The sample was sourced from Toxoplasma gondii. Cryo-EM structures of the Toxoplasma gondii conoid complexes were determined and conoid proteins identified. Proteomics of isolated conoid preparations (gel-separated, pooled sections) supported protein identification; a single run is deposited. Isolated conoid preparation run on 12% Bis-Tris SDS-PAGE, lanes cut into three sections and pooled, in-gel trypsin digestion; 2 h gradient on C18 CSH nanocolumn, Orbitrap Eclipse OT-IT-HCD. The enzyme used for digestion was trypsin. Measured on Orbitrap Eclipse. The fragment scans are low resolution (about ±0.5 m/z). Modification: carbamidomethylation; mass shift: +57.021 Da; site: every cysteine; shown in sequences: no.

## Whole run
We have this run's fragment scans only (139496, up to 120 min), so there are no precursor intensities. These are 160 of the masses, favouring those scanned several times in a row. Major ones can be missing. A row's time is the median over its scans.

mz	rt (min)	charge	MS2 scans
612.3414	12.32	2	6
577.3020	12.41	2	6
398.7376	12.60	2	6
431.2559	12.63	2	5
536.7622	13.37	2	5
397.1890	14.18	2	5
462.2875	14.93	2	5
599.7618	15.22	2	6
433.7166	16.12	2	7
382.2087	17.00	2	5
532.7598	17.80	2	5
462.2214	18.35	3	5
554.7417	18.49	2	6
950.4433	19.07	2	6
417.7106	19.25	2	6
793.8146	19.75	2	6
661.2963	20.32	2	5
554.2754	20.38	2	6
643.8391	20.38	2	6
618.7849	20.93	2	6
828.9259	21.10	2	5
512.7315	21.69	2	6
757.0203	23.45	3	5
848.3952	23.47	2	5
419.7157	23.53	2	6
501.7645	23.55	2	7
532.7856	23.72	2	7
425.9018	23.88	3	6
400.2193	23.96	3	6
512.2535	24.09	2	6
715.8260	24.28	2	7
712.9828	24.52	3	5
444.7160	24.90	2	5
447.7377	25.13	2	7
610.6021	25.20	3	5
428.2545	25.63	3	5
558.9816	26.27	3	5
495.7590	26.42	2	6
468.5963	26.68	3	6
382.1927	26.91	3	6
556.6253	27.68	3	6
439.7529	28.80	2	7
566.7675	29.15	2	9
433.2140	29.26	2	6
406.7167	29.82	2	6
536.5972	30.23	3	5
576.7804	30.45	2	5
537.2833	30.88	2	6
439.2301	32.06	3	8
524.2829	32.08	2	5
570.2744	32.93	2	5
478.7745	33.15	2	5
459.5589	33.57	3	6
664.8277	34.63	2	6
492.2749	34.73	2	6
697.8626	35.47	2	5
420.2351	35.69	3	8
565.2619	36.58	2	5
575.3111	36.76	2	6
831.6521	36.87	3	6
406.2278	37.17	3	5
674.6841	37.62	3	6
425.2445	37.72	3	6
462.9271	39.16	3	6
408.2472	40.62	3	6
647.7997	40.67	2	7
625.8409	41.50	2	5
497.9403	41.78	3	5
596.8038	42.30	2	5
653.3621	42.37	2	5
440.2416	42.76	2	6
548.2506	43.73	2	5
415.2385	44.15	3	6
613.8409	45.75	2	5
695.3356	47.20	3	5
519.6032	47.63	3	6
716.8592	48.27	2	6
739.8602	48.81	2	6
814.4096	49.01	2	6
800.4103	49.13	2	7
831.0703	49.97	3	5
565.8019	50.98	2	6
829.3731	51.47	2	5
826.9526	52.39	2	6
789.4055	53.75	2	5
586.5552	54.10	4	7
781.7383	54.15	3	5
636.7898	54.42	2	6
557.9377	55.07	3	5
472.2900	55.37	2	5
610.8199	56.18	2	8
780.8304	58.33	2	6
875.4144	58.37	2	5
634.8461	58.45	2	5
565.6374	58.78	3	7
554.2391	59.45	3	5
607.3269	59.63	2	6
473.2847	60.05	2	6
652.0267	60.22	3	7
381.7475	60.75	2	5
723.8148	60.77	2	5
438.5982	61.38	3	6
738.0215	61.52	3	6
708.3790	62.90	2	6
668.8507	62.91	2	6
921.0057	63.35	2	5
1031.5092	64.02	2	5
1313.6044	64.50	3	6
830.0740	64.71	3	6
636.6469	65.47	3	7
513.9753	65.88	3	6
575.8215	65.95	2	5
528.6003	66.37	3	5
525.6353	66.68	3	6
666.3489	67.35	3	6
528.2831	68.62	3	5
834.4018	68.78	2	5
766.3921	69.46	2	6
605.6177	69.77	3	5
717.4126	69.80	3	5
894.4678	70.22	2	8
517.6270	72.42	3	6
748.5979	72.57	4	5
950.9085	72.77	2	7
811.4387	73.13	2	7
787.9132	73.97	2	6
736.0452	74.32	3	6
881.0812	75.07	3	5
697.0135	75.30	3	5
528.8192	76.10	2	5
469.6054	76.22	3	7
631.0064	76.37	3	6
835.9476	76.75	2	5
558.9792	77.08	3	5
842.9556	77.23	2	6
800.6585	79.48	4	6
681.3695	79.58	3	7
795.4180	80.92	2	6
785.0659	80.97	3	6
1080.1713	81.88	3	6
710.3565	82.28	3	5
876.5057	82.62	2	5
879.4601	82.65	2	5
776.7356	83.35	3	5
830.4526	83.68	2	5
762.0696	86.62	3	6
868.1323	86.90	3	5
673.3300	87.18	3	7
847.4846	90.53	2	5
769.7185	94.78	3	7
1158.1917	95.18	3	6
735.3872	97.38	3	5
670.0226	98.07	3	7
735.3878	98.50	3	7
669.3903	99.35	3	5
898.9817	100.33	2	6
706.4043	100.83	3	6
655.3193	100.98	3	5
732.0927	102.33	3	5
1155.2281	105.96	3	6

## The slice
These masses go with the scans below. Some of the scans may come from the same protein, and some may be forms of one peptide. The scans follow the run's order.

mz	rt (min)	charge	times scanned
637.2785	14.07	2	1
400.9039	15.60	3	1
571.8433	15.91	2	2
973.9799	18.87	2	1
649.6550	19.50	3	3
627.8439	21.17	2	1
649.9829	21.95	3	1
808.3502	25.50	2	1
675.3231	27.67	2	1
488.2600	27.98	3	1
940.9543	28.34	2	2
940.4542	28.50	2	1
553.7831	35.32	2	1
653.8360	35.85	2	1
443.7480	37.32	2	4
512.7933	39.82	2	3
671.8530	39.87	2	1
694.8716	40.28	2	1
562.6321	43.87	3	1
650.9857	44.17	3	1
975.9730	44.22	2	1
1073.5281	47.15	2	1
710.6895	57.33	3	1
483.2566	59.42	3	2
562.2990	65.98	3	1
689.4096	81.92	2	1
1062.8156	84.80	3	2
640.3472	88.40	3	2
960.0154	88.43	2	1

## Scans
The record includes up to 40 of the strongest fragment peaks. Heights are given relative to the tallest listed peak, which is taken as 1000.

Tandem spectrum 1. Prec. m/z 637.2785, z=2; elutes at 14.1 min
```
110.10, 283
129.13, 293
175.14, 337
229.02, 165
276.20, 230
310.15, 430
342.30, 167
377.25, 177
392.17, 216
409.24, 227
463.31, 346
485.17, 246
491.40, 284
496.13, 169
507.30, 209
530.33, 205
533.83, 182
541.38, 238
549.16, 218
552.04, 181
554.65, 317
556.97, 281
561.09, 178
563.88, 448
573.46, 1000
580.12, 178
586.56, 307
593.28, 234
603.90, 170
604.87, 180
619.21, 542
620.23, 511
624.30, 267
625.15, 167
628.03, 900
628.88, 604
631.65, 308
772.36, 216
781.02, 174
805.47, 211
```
Annotation:
175.14,y1 +R
496.13,y4 +AHL
628.03,p-H2O++
110.10,imm(H)
Putative peptide: CETEEEAHLR [likely]
Source protein: Hydrolase, NUDIX family protein (TGME49_290900, S8F3I4), if the peptide is right

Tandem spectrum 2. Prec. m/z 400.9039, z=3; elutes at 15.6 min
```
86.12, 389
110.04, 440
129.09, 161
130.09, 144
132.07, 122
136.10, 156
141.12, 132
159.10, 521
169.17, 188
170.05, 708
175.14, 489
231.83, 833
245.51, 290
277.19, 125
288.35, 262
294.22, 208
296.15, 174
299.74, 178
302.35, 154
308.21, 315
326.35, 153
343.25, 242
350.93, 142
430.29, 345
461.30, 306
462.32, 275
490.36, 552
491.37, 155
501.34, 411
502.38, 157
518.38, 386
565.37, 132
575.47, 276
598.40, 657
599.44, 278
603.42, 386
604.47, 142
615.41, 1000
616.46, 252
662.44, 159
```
Annotation:
175.14,y1 +R
343.25,y3 +PA
430.29,y4 +S
501.34,y5 +A
598.40,y6 +P
299.74,y6++
294.22,b2 +HR
490.36,b4 +PV
603.42,b5 +L
302.35,b5++
350.93,b6++ +P
277.19,b2-NH3
86.12,imm(L/I)
110.04,imm(H)
491.37,b4 isotope
502.38,y5 isotope
599.44,y6 isotope
604.47,b5 isotope
Putative peptide: HRPVLPASPAR [near certain]
Source protein: Uncharacterized protein (TGRH88_005230, A0A7J6KFL8)

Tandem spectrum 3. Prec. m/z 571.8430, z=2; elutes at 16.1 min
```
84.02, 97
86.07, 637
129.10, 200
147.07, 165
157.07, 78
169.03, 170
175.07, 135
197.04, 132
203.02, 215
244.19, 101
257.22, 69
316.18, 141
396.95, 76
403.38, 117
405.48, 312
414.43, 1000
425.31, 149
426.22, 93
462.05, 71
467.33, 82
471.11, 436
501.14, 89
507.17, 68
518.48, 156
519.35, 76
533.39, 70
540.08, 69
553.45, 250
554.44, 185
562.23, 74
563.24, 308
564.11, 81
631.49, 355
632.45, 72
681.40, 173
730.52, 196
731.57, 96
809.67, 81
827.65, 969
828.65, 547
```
Annotation:
147.07,y1 +K
403.38,y3 +KK
518.48,y4 +D
631.49,y5 +I
730.52,y6 +V
827.65,y7 +P
414.43,y7++
471.11,y8++ +L
203.02,b2 +SD
316.18,b3 +L
129.10,y1-H2O
257.22,y2-H2O
809.67,y7-H2O
405.48,y7-H2O++
462.05,y8-H2O++
175.07,a2
563.24,p-H2O++
86.07,imm(L/I)
632.45,y5 isotope
731.57,y6 isotope
828.65,y7 isotope
Putative peptide: SDLPVIDKKK [near certain]
Source protein: Autophagy-related protein (TGME49_254120, A0A125YKY6)

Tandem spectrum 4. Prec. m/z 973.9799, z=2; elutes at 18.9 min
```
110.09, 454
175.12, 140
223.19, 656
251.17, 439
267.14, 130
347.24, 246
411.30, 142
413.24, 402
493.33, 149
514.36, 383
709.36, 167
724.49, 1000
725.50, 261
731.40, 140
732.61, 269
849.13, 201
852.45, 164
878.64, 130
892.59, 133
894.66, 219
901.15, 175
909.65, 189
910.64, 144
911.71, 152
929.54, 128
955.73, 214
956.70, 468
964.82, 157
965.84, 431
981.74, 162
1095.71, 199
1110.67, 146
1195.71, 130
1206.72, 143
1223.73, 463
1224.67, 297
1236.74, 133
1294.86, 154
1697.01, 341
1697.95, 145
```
Annotation:
413.24,y3 +HEK
514.36,y4 +T
894.66,y8
981.74,y9 +S
1095.71,y10 +N
1223.73,y11 +Q
1294.86,y12 +A
1697.01,y15 +NQC
849.13,y15++
251.17,b2 +HI
493.33,b4 +NQ
852.45,b7 +CAQ
1110.67,b10 +NSG
901.15,b16++
347.24,b3-H2O
223.19,a2
1195.71,a11
724.49,y6 or b6
1206.72,b11-NH3 or y11-NH3
1224.67,y11 isotope
1697.95,y15 isotope
Putative peptide: HINQCAQNSGLPLTHEK [near certain]
Source protein: Autophagy-related protein (TGME49_254120, A0A125YKY6)

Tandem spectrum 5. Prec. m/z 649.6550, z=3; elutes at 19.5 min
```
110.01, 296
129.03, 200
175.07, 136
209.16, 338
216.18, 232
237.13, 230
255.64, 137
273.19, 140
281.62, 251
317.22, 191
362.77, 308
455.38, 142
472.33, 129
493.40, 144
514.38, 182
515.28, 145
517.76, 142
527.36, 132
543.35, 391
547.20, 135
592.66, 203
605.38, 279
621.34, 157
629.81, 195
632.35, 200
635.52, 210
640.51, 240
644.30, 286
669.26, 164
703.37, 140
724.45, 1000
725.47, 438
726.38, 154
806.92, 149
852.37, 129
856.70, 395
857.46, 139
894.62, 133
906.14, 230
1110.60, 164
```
The same neutral mass as scan 4, in a different charge state. The peaks in common include scan 4's b4, b7, b10, y4 and y8.
Annotation:
514.38,y4
894.62,y8
493.40,b4
852.37,b7 +CAQ
527.36,b9++ +NS
1110.60,b10 +G
362.77,b6++ or y6++
724.45,y6 or b6
Putative peptide: HINQCAQNSGLPLTHEK [very likely]
Source protein: Autophagy-related protein (TGME49_254120, A0A125YKY6)

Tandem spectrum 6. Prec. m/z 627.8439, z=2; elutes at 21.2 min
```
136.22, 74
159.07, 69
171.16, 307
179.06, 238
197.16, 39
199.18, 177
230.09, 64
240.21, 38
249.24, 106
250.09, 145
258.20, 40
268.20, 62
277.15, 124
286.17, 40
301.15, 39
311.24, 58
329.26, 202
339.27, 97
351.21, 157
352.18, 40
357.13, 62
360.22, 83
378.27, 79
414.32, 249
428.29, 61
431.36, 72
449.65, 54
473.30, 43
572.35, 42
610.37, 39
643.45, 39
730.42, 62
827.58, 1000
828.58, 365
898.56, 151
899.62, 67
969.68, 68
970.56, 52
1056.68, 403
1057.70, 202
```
Annotation:
473.30,y4
572.35,y5 +V
643.45,y6 +A
730.42,y7 +S
827.58,y8 +P
414.32,y8++
898.56,y9 +A
969.68,y10 +A
1056.68,y11 +S
199.18,b2 +VV
286.17,b3 +S
428.29,b5 +AA
268.20,b3-H2O
339.27,b4-H2O
171.16,a2
258.20,a3
329.26,a4
828.58,y8 isotope
899.62,y9 isotope
970.56,y10 isotope
1057.70,y11 isotope
Putative peptide: VVSAAPSAVNSPR [near certain]
Source protein: Uncharacterized protein (TGRH88_005230, A0A7J6KFL8)

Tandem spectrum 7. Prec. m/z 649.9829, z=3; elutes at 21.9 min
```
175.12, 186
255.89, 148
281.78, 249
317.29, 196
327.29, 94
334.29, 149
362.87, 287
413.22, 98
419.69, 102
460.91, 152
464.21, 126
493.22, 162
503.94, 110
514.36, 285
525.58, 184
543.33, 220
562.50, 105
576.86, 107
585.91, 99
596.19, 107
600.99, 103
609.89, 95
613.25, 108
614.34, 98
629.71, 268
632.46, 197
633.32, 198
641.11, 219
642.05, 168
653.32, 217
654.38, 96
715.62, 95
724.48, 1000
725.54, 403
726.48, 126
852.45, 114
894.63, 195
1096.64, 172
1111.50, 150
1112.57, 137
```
Relative to scan 4, this peptide measures about 0.98 Da heavier. Shared peaks include that scan's b4, b7, y3, y4 and y8.
Annotation:
413.22,y3 +HEK
514.36,y4 +T
724.48,y6 +PL
894.63,y8 +GL
1096.64,y10 +N[Deamidated]S
493.22,b4
653.32,b5 +C
327.29,b5++
852.45,b7 +AQ
1111.50,b10 +N[Deamidated]SG
362.87,b6++ or y6++
613.25,y11++ or b11++
654.38,b5 isotope
725.54,y6 isotope
Putative peptide: HINQCAQN[Deamidated]SGLPLTHEK [very likely]
Source protein: Autophagy-related protein (TGME49_254120, A0A125YKY6)

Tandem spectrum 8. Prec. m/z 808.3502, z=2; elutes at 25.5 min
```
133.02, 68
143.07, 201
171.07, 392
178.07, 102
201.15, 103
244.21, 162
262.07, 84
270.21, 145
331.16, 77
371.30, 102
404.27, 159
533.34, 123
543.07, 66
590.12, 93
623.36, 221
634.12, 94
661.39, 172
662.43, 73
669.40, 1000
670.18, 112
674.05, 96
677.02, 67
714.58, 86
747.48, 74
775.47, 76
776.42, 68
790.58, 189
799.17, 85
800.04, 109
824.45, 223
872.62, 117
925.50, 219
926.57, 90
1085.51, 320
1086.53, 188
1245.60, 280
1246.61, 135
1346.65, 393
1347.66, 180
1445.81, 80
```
Annotation:
244.21,y2 +PK
404.27,y3 +C
533.34,y4 +E
661.39,y5 +Q
824.45,y6 +Y
925.50,y7 +T
1085.51,y8 +C
1245.60,y9 +C
623.36,y9++
1346.65,y10 +T
674.05,y10++
1445.81,y11 +V
171.07,b2 +AV
270.21,b3 +V
371.30,b4 +T
714.58,y11-H2O++
775.47,b7-NH3
143.07,a2
799.17,p-H2O++
662.43,y5 isotope
926.57,y7 isotope
1086.53,y8 isotope
1246.61,y9 isotope
1347.66,y10 isotope
Putative peptide: AVVTCCTYQECPK [near certain]
Source protein: Dual specificity protein phosphatase (TGME49_308830, A0A125YIP3)

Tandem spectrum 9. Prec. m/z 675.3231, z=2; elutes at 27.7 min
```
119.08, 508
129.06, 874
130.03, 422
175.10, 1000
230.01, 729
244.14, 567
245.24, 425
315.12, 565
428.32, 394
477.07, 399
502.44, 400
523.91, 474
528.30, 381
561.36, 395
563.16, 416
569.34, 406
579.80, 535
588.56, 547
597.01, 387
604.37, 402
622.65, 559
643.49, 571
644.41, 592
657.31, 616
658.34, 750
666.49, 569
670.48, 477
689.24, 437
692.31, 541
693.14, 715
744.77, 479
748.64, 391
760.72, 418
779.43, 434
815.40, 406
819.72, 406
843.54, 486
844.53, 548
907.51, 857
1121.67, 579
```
Annotation: no assignments
Putative peptide: unassigned

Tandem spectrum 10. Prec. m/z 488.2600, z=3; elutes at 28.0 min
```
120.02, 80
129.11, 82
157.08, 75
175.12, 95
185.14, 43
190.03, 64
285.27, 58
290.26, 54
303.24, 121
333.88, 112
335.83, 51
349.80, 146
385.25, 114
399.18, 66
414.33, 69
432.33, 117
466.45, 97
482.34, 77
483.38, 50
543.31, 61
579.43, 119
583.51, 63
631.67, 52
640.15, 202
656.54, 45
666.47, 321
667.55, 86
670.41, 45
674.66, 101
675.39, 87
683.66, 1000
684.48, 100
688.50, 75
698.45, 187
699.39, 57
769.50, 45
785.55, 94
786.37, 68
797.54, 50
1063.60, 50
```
Annotation:
175.12,y1 +R
303.24,y2 +K
432.33,y3 +E
579.43,y4 +F
290.26,y4++
666.47,y5 +S
333.88,y5++
583.51,y9++
640.15,y10++ +I
683.66,y11++ +S
185.14,b2 +PS
698.45,b6
349.80,b6++
797.54,b7 +V
399.18,b7++
414.33,y3-H2O
674.66,y11-H2O++
482.34,p-H2O+++
120.02,imm(F)
667.55,y5 isotope
699.39,b6 isotope
Putative peptide: PSIRDEVSFEKR [near certain]
Source protein: Autophagy-related protein (TGME49_254120, A0A125YKY6)

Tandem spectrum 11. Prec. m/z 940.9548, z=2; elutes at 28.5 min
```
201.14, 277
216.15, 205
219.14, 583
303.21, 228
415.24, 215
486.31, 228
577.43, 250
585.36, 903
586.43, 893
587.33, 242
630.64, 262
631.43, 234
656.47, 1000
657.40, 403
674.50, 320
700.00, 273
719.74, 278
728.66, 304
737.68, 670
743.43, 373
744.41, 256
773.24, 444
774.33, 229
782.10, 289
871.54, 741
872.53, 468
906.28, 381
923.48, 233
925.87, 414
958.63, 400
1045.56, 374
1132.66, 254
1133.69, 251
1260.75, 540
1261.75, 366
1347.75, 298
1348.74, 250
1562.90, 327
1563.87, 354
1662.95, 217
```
Annotation:
219.14,y2 +TV
415.24,b3 +REE
486.31,b4 +A
585.36,b5 +V
656.47,b6 +A
743.43,b7 +S
871.54,b8 +Q
958.63,b9 +S
1045.56,b10 +S
1132.66,b11 +S
1260.75,b13 +GA
1347.75,b14 +S
674.50,b14++
1562.90,b17 +SGA
782.10,b17++
201.14,y2-H2O
657.40,b6 isotope
872.53,b8 isotope
1261.75,b13 isotope
1348.74,b14 isotope
1563.87,b17 isotope
Putative peptide: REEAVASQSSSGASSGAVTV isolated at M+1 [near certain]
Source protein: Transmembrane protein (TGME49_293410, A0A125YJT2)

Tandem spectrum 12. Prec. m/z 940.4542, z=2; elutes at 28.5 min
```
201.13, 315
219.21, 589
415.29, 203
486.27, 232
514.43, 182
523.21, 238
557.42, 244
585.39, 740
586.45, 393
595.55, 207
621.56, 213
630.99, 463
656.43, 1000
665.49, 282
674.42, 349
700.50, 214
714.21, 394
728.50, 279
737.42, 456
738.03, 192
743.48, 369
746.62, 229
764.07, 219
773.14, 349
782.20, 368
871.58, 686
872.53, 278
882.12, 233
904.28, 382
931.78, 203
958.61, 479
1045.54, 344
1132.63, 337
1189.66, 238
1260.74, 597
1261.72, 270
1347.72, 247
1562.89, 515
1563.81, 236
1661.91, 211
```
Annotation:
219.21,y2 +TV
415.29,b3 +REE
486.27,b4 +A
585.39,b5 +V
656.43,b6 +A
743.48,b7 +S
871.58,b8 +Q
958.61,b9 +S
1045.54,b10 +S
1132.63,b11 +S
1189.66,b12 +G
595.55,b12++
1260.74,b13 +A
630.99,b13++
1347.72,b14 +S
746.62,b16++ +SG
1562.89,b17 +A
782.20,b17++
1661.91,b18 +V
882.12,b19++ +T
514.43,b10-H2O++
665.49,b14-H2O++
557.42,a5
674.42,b14++ or y8-NH3
931.78,p-H2O++
872.53,b8 isotope
1261.72,b13 isotope
1563.81,b17 isotope
Putative peptide: REEAVASQSSSGASSGAVTV [near certain]
Source protein: Transmembrane protein (TGME49_293410, A0A125YJT2)

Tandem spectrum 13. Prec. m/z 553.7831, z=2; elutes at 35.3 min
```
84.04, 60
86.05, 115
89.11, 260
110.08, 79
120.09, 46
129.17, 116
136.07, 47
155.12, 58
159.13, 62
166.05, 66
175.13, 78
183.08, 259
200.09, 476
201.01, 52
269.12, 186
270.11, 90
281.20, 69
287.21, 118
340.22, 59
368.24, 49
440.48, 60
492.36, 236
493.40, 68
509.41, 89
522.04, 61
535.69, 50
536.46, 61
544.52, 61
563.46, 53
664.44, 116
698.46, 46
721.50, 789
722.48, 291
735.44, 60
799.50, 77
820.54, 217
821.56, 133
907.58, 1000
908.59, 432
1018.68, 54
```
Annotation:
175.13,y1 +R
492.36,y4 +GFL
664.44,y6 +GD
721.50,y7 +G
820.54,y8 +V
907.58,y9 +S
200.09,b2 +AQ
287.21,b3 +S
1018.68,y10-NH3
509.41,y10-H2O++
183.08,b2-NH3
269.12,b3-H2O
368.24,b4-H2O
86.05,imm(L/I)
120.09,imm(F)
493.40,y4 isotope
722.48,y7 isotope
821.56,y8 isotope
908.59,y9 isotope
Putative peptide: AQSVGGDGFLR [near certain]
Source protein: Uncharacterized protein (TGRH88_005230, A0A7J6KFL8)

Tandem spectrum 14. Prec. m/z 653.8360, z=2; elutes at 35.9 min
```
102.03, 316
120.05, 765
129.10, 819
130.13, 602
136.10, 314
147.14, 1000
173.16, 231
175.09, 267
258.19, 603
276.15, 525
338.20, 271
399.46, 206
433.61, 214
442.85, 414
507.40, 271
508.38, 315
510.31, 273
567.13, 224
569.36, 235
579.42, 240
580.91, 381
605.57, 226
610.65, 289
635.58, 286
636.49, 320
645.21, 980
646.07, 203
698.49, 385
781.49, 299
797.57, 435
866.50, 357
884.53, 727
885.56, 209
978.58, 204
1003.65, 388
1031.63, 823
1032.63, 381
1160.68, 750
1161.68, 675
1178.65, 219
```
Relative to scan 10, the neutral mass is about 156.10 Da lighter. Recurring here: scan 10's b6, b7 and b7++. Moved by the same mass, divided by the ion's charge: scan 10's y2 to 147.14 (y1 here), y3 to 276.15 (y2 here), y5 to 510.31 (y4 here), y11++ to 605.57 (y10++ here).
Annotation:
147.14,y1 +K
276.15,y2 +E
510.31,y4 +SF
605.57,y10++
569.36,b5
698.49,b6 +E
797.57,b7 +V
399.46,b7++
884.53,b8 +S
442.85,b8++
1031.63,b9 +F
1160.68,b10 +E
580.91,b10++
129.10,y1-H2O
866.50,b8-H2O
645.21,p-H2O++
120.05,imm(F)
885.56,b8 isotope
1032.63,b9 isotope
1161.68,b10 isotope
Putative peptide: PSIRDEVSFEK [near certain]
Source protein: Autophagy-related protein (TGME49_254120, A0A125YKY6)

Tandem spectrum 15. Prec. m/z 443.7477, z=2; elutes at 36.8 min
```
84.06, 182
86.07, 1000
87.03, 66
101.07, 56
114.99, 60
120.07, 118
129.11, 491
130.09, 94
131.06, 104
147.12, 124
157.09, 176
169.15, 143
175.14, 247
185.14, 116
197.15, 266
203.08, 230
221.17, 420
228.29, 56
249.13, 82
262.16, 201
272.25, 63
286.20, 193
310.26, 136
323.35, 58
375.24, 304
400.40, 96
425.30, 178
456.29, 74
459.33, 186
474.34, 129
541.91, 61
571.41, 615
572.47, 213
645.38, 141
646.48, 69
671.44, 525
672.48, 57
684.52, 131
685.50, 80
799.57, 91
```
Relative to scan 3, the neutral mass is about 256.19 Da lighter. Recurring here: that scan's b2 and y1. Moved by the same mass, divided by the ion's charge: scan 3's y4 to 262.16 (y2 here), y5 to 375.24 (y3 here), y6 to 474.34 (y4 here), y7 to 571.41 (y5 here), y7++ to 286.20 (y5++ here).
Annotation:
147.12,y1 +K
262.16,y2 +D
375.24,y3 +I
474.34,y4 +V
571.41,y5 +P
286.20,y5++
684.52,y6 +L
799.57,y7 +D
400.40,y7++
203.08,b2 +SD
129.11,y1-H2O
456.29,y4-H2O
185.14,b2-H2O
175.14,a2
86.07,imm(L/I)
572.47,y5 isotope
Putative peptide: SDLPVIDK [near certain]
Source protein: Autophagy-related protein (TGME49_254120, A0A125YKY6)

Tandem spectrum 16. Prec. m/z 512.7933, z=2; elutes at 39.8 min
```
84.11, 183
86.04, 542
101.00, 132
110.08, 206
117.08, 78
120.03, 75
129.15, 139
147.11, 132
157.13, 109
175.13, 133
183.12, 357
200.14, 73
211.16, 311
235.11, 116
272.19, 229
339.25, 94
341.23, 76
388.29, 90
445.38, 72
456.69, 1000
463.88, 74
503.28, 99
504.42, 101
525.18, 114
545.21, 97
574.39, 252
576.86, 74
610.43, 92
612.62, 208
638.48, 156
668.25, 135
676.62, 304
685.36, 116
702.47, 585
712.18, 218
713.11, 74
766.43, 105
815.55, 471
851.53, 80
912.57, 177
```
Annotation:
175.13,y1 +R
272.19,y2 +P
456.69,y9++
211.16,b2 +LP
157.13,y1-H2O
183.12,a2
Putative peptide: LPSASLPSPR [very likely]
Source protein: Uncharacterized protein (TGRH88_005230, A0A7J6KFL8)

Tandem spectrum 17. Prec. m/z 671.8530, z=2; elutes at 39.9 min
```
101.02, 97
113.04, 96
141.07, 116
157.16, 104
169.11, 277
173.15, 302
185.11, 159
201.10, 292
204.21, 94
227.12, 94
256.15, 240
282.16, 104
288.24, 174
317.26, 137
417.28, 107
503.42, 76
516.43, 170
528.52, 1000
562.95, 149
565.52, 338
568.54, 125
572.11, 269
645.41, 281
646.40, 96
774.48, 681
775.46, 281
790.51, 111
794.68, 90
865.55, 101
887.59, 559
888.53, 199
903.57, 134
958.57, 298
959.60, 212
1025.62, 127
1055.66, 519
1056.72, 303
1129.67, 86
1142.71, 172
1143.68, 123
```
Annotation:
417.28,y3 +NQR
516.43,y4 +V
645.41,y5 +E
774.48,y6 +E
887.59,y7 +I
958.57,y8 +A
1055.66,y9 +P
528.52,y9++
1142.71,y10 +S
572.11,y10++
201.10,b2 +SL
288.24,b3 +S
157.16,y1-H2O
562.95,y10-H2O++
173.15,a2
646.40,y5 isotope
775.46,y6 isotope
888.53,y7 isotope
959.60,y8 isotope
1056.72,y9 isotope
1143.68,y10 isotope
Putative peptide: SLSPAIEEVNQR [near certain]
Source protein: Transmembrane protein (TGRH88_055830, A0A7J6K0B1)

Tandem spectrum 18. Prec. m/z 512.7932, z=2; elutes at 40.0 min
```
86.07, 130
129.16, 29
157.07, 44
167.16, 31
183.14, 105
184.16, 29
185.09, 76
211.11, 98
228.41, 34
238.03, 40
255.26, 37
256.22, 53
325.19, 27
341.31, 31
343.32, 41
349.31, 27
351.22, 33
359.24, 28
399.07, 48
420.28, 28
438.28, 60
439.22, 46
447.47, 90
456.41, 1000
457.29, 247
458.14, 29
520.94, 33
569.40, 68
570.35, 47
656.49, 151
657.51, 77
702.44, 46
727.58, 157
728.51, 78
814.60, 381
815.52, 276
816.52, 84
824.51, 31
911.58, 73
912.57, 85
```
Annotation:
359.24,y3 +SPR
456.41,y4 +P
656.49,y6 +SL
727.58,y7 +A
814.60,y8 +S
911.58,y9 +P
211.11,b2 +LP
255.26,y2-NH3
447.47,y9-H2O++
351.22,b4-H2O
183.14,a2
457.29,y4 isotope
657.51,y6 isotope
728.51,y7 isotope
Putative peptide: LPSASLPSPR [near certain]
Source protein: Uncharacterized protein (TGRH88_005230, A0A7J6KFL8)

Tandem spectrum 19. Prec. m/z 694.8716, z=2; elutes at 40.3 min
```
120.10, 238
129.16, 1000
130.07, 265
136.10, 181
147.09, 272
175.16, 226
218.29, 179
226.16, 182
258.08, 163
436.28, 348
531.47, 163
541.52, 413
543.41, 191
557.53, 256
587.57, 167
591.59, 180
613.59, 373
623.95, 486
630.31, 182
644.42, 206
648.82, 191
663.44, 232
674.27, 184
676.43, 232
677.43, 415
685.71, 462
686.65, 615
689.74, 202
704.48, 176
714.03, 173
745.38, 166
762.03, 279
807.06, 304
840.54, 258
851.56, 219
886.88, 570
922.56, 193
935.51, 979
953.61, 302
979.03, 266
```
Annotation:
147.09,y1 +K
436.28,y3 +CE
745.38,y6 +PVI
613.59,y10++
531.47,b4
644.42,b5 +I
840.54,b7 +PV
953.61,b8 +I
557.53,b9++ +C
129.16,y1-H2O
630.31,y5-H2O
935.51,b8-H2O
685.71,p-H2O++
Putative peptide: YPNRIPVICEK [near certain]
Source protein: Autophagy-related protein (TGME49_254120, A0A125YKY6)

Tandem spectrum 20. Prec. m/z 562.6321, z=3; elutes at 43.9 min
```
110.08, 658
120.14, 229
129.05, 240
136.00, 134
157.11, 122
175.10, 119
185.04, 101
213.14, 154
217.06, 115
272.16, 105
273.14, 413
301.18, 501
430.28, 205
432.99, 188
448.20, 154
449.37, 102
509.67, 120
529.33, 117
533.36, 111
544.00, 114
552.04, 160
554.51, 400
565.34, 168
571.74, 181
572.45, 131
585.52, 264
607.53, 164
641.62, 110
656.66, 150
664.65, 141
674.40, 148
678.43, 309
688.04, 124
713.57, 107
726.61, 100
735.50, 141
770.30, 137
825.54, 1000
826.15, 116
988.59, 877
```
Annotation:
175.10,y1 +R
585.52,y5
713.57,y6 +K
571.74,y11++
607.53,y12++ +A
301.18,b6++
157.11,y1-H2O
656.66,b13++ or y13-NH3++
Putative peptide: ENNDAGSTALKPLSLR [near certain]
Source protein: RNA helicase (TGME49_259220, S8GLJ5)

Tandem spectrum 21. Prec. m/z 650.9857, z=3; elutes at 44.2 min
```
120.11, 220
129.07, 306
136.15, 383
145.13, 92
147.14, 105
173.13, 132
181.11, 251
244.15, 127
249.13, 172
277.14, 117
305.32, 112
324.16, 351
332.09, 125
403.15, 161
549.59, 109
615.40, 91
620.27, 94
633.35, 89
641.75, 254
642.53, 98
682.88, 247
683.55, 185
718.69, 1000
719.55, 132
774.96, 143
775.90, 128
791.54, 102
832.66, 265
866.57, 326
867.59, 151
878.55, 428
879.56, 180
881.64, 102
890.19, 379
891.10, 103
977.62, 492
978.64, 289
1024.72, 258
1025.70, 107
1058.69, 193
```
Annotation:
147.14,y1 +K
305.32,y3 +GT
620.27,y6 +AED
682.88,y13++
718.69,y14++ +A
774.96,y15++ +I
832.66,y16++ +D
890.19,y17++ +D
173.13,b2 +AT
403.15,b4 +DD
129.07,y1-H2O
145.13,a2
136.15,imm(Y)
Putative peptide: ATDDIAGGRYPTLAEDGTK [near certain]
Source protein: Uncharacterized protein (TGRH88_005230, A0A7J6KFL8)

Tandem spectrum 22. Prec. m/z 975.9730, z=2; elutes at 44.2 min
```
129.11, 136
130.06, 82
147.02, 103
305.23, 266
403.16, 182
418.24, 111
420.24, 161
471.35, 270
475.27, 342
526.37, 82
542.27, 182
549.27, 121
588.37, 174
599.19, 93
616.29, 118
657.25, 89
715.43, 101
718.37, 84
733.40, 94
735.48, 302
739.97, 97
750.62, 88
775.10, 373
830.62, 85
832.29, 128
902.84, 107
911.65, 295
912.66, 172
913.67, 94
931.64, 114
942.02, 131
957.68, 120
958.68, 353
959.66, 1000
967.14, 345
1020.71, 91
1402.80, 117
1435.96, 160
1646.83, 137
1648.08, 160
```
Same neutral mass as scan 21, in a different charge state and at about the same time. Recurring here: that scan's b4, y1, y3, y14++ and y15++.
Annotation:
147.02,y1 +K
305.23,y3 +GT
420.24,y4 +D
549.27,y5 +E
733.40,y7 +LA
1435.96,y14
718.37,y14++
775.10,y15++ +I
403.16,b4
1402.80,b14
1646.83,b16 +ED
129.11,y1-H2O
715.43,y7-H2O
616.29,a7
931.64,y9 or y18-H2O++
967.14,p-H2O++
Putative peptide: ATDDIAGGRYPTLAEDGTK [near certain]
Source protein: Uncharacterized protein (TGRH88_005230, A0A7J6KFL8)

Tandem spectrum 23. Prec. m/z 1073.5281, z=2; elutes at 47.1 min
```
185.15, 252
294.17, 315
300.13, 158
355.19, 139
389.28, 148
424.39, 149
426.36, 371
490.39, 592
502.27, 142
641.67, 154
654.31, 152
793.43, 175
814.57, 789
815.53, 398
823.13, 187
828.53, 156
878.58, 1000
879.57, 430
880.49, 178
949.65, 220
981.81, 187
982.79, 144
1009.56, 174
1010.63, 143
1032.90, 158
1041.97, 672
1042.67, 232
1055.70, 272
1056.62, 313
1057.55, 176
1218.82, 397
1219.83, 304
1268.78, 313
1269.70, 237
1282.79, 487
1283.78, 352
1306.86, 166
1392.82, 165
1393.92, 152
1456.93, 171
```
Annotation:
294.17,y2 +M[Oxidation]K
490.39,y4 +PV
878.58,y8
1282.79,y12
1456.93,y14 +SS
823.13,y16++ +ST
981.81,y19++ +STE
185.15,b2 +LA
502.27,b5 +STE
1268.78,b13
1055.70,y10-NH3
355.19,b4-H2O
1056.62,b11-H2O
879.57,y8 isotope
1057.55,b11-H2O isotope
1269.70,b13 isotope
1283.78,y12 isotope
Putative peptide: LASTESTSSPLGHPGSFPVM[Oxidation]K [very likely]
Source protein: Uncharacterized protein (TGRH88_005230, A0A7J6KFL8)

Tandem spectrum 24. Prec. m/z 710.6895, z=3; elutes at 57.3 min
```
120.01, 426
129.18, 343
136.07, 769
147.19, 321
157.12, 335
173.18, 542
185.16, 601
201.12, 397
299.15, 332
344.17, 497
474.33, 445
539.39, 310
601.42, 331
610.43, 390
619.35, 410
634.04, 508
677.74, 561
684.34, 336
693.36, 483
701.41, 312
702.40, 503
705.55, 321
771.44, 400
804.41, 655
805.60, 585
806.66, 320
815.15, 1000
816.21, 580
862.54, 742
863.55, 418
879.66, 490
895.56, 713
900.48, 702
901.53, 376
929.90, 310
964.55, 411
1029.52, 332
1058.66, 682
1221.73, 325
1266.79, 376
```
Compared with scan 23, this peptide measures about 15.99 Da lighter. Recurring here: scan 23's b2. Shifted by that mass, divided by the ion's charge: scan 23's y4 to 474.33, y8 to 862.54, y12 to 1266.79, y16++ to 815.15.
Annotation:
147.19,y1 +K
474.33,y4 +PVM
862.54,y8
1266.79,y12
634.04,y12++
677.74,y13++ +S
771.44,y15++ +TS
815.15,y16++ +S
879.66,y17++ +E
929.90,y18++ +T
185.16,b2 +LA
129.18,y1-H2O
157.12,a2
120.01,imm(F)
863.55,y8 isotope
Putative peptide: LASTESTSSPLGHPGSFPVMK [near certain]
Source protein: Uncharacterized protein (TGRH88_005230, A0A7J6KFL8)

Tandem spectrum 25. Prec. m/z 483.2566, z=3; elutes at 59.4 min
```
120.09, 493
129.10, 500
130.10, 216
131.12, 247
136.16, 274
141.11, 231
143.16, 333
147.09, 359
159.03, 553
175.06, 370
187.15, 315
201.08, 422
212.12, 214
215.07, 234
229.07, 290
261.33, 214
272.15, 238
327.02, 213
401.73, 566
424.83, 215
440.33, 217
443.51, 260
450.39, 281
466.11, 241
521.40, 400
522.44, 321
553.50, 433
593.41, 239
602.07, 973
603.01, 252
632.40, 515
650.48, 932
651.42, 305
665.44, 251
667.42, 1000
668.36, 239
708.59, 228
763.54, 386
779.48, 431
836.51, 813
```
Annotation:
175.06,y1 +R
450.39,y3 +FK
521.40,y4 +A
261.33,y4++
650.48,y5 +E
763.54,y6 +I
553.50,y9++ +NDL
602.07,y10++ +P
401.73,y10+++
159.03,b2 +TG
141.11,b2-H2O
440.33,b5-NH3
131.12,a2
120.09,imm(F)
651.42,y5 isotope
Putative peptide: TGSPNDLIEAFKR [near certain]
Source protein: Uncharacterized protein (TGRH88_005230, A0A7J6KFL8)

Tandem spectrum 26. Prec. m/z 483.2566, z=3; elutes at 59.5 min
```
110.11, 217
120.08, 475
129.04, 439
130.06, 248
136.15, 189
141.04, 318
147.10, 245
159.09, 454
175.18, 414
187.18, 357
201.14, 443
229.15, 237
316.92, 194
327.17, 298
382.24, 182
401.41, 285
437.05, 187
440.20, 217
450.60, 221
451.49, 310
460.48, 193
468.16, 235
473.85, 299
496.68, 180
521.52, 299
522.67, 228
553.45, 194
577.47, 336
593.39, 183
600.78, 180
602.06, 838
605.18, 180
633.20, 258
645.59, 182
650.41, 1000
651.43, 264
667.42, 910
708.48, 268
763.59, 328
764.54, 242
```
The same precursor as scan 25 and at about the same time. The peaks in common include scan 25's b2, y1, y4, y5, y6, y9++ and y10++.
Annotation:
175.18,y1 +R
521.52,y4 +AFK
650.41,y5 +E
763.59,y6 +I
382.24,y6++
496.68,y8++ +DL
553.45,y9++ +N
602.06,y10++ +P
645.59,y11++ +S
159.09,b2 +TG
440.20,b5-NH3
120.08,imm(F)
651.43,y5 isotope
Putative peptide: TGSPNDLIEAFKR [near certain]
Source protein: Uncharacterized protein (TGRH88_005230, A0A7J6KFL8)

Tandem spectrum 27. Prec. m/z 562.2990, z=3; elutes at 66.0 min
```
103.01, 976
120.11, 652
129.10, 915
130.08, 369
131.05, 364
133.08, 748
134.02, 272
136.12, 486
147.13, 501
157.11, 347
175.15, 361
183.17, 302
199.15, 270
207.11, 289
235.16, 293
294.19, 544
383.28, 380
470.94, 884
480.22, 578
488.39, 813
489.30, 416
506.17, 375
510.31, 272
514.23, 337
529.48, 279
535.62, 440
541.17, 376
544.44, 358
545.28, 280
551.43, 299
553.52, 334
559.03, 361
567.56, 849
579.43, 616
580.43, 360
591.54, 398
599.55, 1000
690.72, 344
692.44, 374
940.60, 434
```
Annotation:
147.13,y1 +K
294.19,y2 +F
480.22,y4 +GE
579.43,y5 +V
692.44,y6 +L
599.55,y10++
488.39,b4
129.10,y1-H2O
120.11,imm(F)
Putative peptide: KFLVPM[Oxidation]NM[Oxidation]LVGEFK [very likely]
Source protein: Autophagy-related protein (TGME49_254120, A0A125YKY6)

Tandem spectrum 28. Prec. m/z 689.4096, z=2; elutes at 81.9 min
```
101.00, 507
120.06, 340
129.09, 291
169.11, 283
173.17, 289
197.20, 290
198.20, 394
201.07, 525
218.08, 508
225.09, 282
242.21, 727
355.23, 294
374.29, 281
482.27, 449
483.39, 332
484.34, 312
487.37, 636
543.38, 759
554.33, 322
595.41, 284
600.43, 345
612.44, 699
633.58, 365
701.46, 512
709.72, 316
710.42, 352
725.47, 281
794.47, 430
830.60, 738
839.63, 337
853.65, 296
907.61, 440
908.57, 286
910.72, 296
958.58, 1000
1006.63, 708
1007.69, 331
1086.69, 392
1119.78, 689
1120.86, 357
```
Annotation:
482.27,y4
710.42,y6 +LD
910.72,y8 +SL
201.07,b2 +TV
173.17,a2
Putative peptide: TVAPVSLLDPLPR [very likely]
Source protein: Sec16 Sec23-binding domain-containing protein (TGME49_294730, A0A125YLT4)

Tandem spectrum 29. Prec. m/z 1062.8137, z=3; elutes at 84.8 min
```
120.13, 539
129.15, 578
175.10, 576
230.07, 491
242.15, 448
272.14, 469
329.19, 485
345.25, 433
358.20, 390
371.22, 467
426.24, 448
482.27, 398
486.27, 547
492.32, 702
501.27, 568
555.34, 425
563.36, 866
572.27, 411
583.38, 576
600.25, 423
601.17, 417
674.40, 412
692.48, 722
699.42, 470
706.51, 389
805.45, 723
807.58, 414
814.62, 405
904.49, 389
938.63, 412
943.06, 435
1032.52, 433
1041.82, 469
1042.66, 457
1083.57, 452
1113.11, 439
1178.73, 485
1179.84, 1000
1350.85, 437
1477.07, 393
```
Annotation: no assignments
Putative peptide: no peptide assigned

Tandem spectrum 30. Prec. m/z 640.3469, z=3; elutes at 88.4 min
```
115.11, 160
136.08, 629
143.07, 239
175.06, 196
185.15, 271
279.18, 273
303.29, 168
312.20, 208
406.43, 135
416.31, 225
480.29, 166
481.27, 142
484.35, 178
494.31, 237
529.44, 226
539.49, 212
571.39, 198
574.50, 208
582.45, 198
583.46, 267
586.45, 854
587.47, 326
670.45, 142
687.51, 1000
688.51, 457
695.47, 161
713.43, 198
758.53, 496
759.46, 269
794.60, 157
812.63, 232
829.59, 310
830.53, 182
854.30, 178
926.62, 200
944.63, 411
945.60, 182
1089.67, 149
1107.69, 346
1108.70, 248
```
Annotation:
175.06,y1 +R
303.29,y2 +Q
416.31,y3 +L
529.44,y4 +L
586.45,y5 +G
687.51,y6 +T
758.53,y7 +A
829.59,y8 +A
944.63,y9 +D
1107.69,y10 +Y
143.07,b2 +AA
713.43,b8
812.63,b9 +V
670.45,y6-NH3
926.62,y9-H2O
1089.67,y10-H2O
582.45,b7-H2O
695.47,b8-H2O
115.11,a2
136.08,imm(Y)
587.47,y5 isotope
688.51,y6 isotope
759.46,y7 isotope
830.53,y8 isotope
945.60,y9 isotope
1108.70,y10 isotope
Putative peptide: AASPSSVLVYDAATGLLQR [near certain]
Source protein: Uncharacterized protein (TGRH88_005230, A0A7J6KFL8)

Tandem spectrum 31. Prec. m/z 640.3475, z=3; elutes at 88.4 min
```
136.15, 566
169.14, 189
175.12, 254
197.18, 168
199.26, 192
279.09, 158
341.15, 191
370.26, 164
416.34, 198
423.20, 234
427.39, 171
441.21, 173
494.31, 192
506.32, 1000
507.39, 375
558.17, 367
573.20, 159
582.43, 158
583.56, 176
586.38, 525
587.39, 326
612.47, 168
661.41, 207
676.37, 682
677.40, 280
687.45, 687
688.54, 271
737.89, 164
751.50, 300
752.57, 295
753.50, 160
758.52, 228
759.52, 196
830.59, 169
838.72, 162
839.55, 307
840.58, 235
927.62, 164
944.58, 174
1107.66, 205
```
Same precursor as scan 30 and at about the same time. Recurring here: scan 30's y1, y3, y5, y6, y7, y9 and y10.
Annotation:
175.12,y1 +R
416.34,y3 +LQ
586.38,y5 +GL
687.45,y6 +T
758.52,y7 +A
944.58,y9 +DA
1107.66,y10 +Y
136.15,imm(Y)
688.54,y6 isotope
Putative peptide: AASPSSVLVYDAATGLLQR [very likely]
Source protein: Uncharacterized protein (TGRH88_005230, A0A7J6KFL8)

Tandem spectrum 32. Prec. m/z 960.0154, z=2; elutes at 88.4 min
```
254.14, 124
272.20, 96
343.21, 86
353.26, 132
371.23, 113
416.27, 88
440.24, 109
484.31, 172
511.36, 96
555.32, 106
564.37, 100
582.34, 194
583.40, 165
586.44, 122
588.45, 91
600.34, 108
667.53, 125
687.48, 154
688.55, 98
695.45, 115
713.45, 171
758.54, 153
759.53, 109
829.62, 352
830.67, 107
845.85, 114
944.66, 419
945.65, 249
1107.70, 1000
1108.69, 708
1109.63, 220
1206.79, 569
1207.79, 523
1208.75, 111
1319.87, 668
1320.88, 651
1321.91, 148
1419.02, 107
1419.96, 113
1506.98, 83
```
Same neutral mass as scan 30, in a different charge state and at about the same time. The peaks in common include scan 30's b8, y3, y5, y6, y7, y8, y9 and y10.
Annotation:
416.27,y3 +LQR
586.44,y5 +GL
687.48,y6 +T
758.54,y7 +A
829.62,y8 +A
944.66,y9 +D
1107.70,y10 +Y
1206.79,y11 +V
1319.87,y12 +L
1419.02,y13 +V
845.85,y16++ +PSS
600.34,b7
713.45,b8 +L
511.36,y4-H2O
484.31,b6-NH3
582.34,b7-H2O
695.45,b8-H2O
830.67,y8 isotope
945.65,y9 isotope
1108.69,y10 isotope
1207.79,y11 isotope
1320.88,y12 isotope
1419.96,y13 isotope
Putative peptide: AASPSSVLVYDAATGLLQR [near certain]
Source protein: Uncharacterized protein (TGRH88_005230, A0A7J6KFL8)

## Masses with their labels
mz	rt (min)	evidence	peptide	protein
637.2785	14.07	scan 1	CETEEEAHLR (uncertain)	Hydrolase, NUDIX family protein (S8F3I4), if the peptide is right
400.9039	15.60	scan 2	HRPVLPASPAR	Uncharacterized protein (A0A7J6KFL8)
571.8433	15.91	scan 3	SDLPVIDKKK	Autophagy-related protein (A0A125YKY6)
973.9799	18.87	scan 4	HINQCAQNSGLPLTHEK	Autophagy-related protein (A0A125YKY6)
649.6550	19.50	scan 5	HINQCAQNSGLPLTHEK	Autophagy-related protein (A0A125YKY6)
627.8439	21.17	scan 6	VVSAAPSAVNSPR	Uncharacterized protein (A0A7J6KFL8)
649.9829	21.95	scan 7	HINQCAQN[Deamidated]SGLPLTHEK	Autophagy-related protein (A0A125YKY6)
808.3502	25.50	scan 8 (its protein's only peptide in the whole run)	AVVTCCTYQECPK	Dual specificity protein phosphatase (A0A125YIP3) (rests on one peptide)
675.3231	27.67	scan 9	no label	-
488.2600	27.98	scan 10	PSIRDEVSFEKR	Autophagy-related protein (A0A125YKY6)
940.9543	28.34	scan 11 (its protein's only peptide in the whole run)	REEAVASQSSSGASSGAVTV isolated at M+1	Transmembrane protein (A0A125YJT2) (rests on one peptide)
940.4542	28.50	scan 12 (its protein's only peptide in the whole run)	REEAVASQSSSGASSGAVTV	Transmembrane protein (A0A125YJT2) (rests on one peptide)
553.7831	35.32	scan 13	AQSVGGDGFLR	Uncharacterized protein (A0A7J6KFL8)
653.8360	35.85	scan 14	PSIRDEVSFEK	Autophagy-related protein (A0A125YKY6)
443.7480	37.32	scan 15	SDLPVIDK	Autophagy-related protein (A0A125YKY6)
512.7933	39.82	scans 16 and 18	LPSASLPSPR	Uncharacterized protein (A0A7J6KFL8)
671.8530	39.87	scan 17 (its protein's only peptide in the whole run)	SLSPAIEEVNQR	Transmembrane protein (A0A7J6K0B1) (rests on one peptide)
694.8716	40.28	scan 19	YPNRIPVICEK	Autophagy-related protein (A0A125YKY6)
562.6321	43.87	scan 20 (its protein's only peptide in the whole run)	ENNDAGSTALKPLSLR	RNA helicase (S8GLJ5) (rests on one peptide)
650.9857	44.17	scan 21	ATDDIAGGRYPTLAEDGTK	Uncharacterized protein (A0A7J6KFL8)
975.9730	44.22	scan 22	ATDDIAGGRYPTLAEDGTK	Uncharacterized protein (A0A7J6KFL8)
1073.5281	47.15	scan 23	LASTESTSSPLGHPGSFPVM[Oxidation]K	Uncharacterized protein (A0A7J6KFL8)
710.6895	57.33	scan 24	LASTESTSSPLGHPGSFPVMK	Uncharacterized protein (A0A7J6KFL8)
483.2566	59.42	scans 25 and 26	TGSPNDLIEAFKR	Uncharacterized protein (A0A7J6KFL8)
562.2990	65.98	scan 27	KFLVPM[Oxidation]NM[Oxidation]LVGEFK	Autophagy-related protein (A0A125YKY6)
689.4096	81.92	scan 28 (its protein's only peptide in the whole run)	TVAPVSLLDPLPR	Sec16 Sec23-binding domain-containing protein (A0A125YLT4) (rests on one peptide)
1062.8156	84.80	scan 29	no label	-
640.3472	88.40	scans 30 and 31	AASPSSVLVYDAATGLLQR	Uncharacterized protein (A0A7J6KFL8)
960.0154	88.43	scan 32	AASPSSVLVYDAATGLLQR	Uncharacterized protein (A0A7J6KFL8)

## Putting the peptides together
- Scans 2, 6, 13, 16, 18, 21, 22, 23, 24, 25, 26, 30, 31 and 32: 8 peptides of Uncharacterized protein (TGRH88_005230, A0A7J6KFL8). These scans cover residues 30-69, 113-125, 128-146, 190-210, 218-228 and 323-335 of its 361 residues.
- Scans 3, 4, 5, 7, 10, 14, 15, 19 and 27: 7 peptides of Autophagy-related protein (TGME49_254120, A0A125YKY6). These scans cover residues 2-13, 24-34, 38-60 and 66-82 of its 124 residues.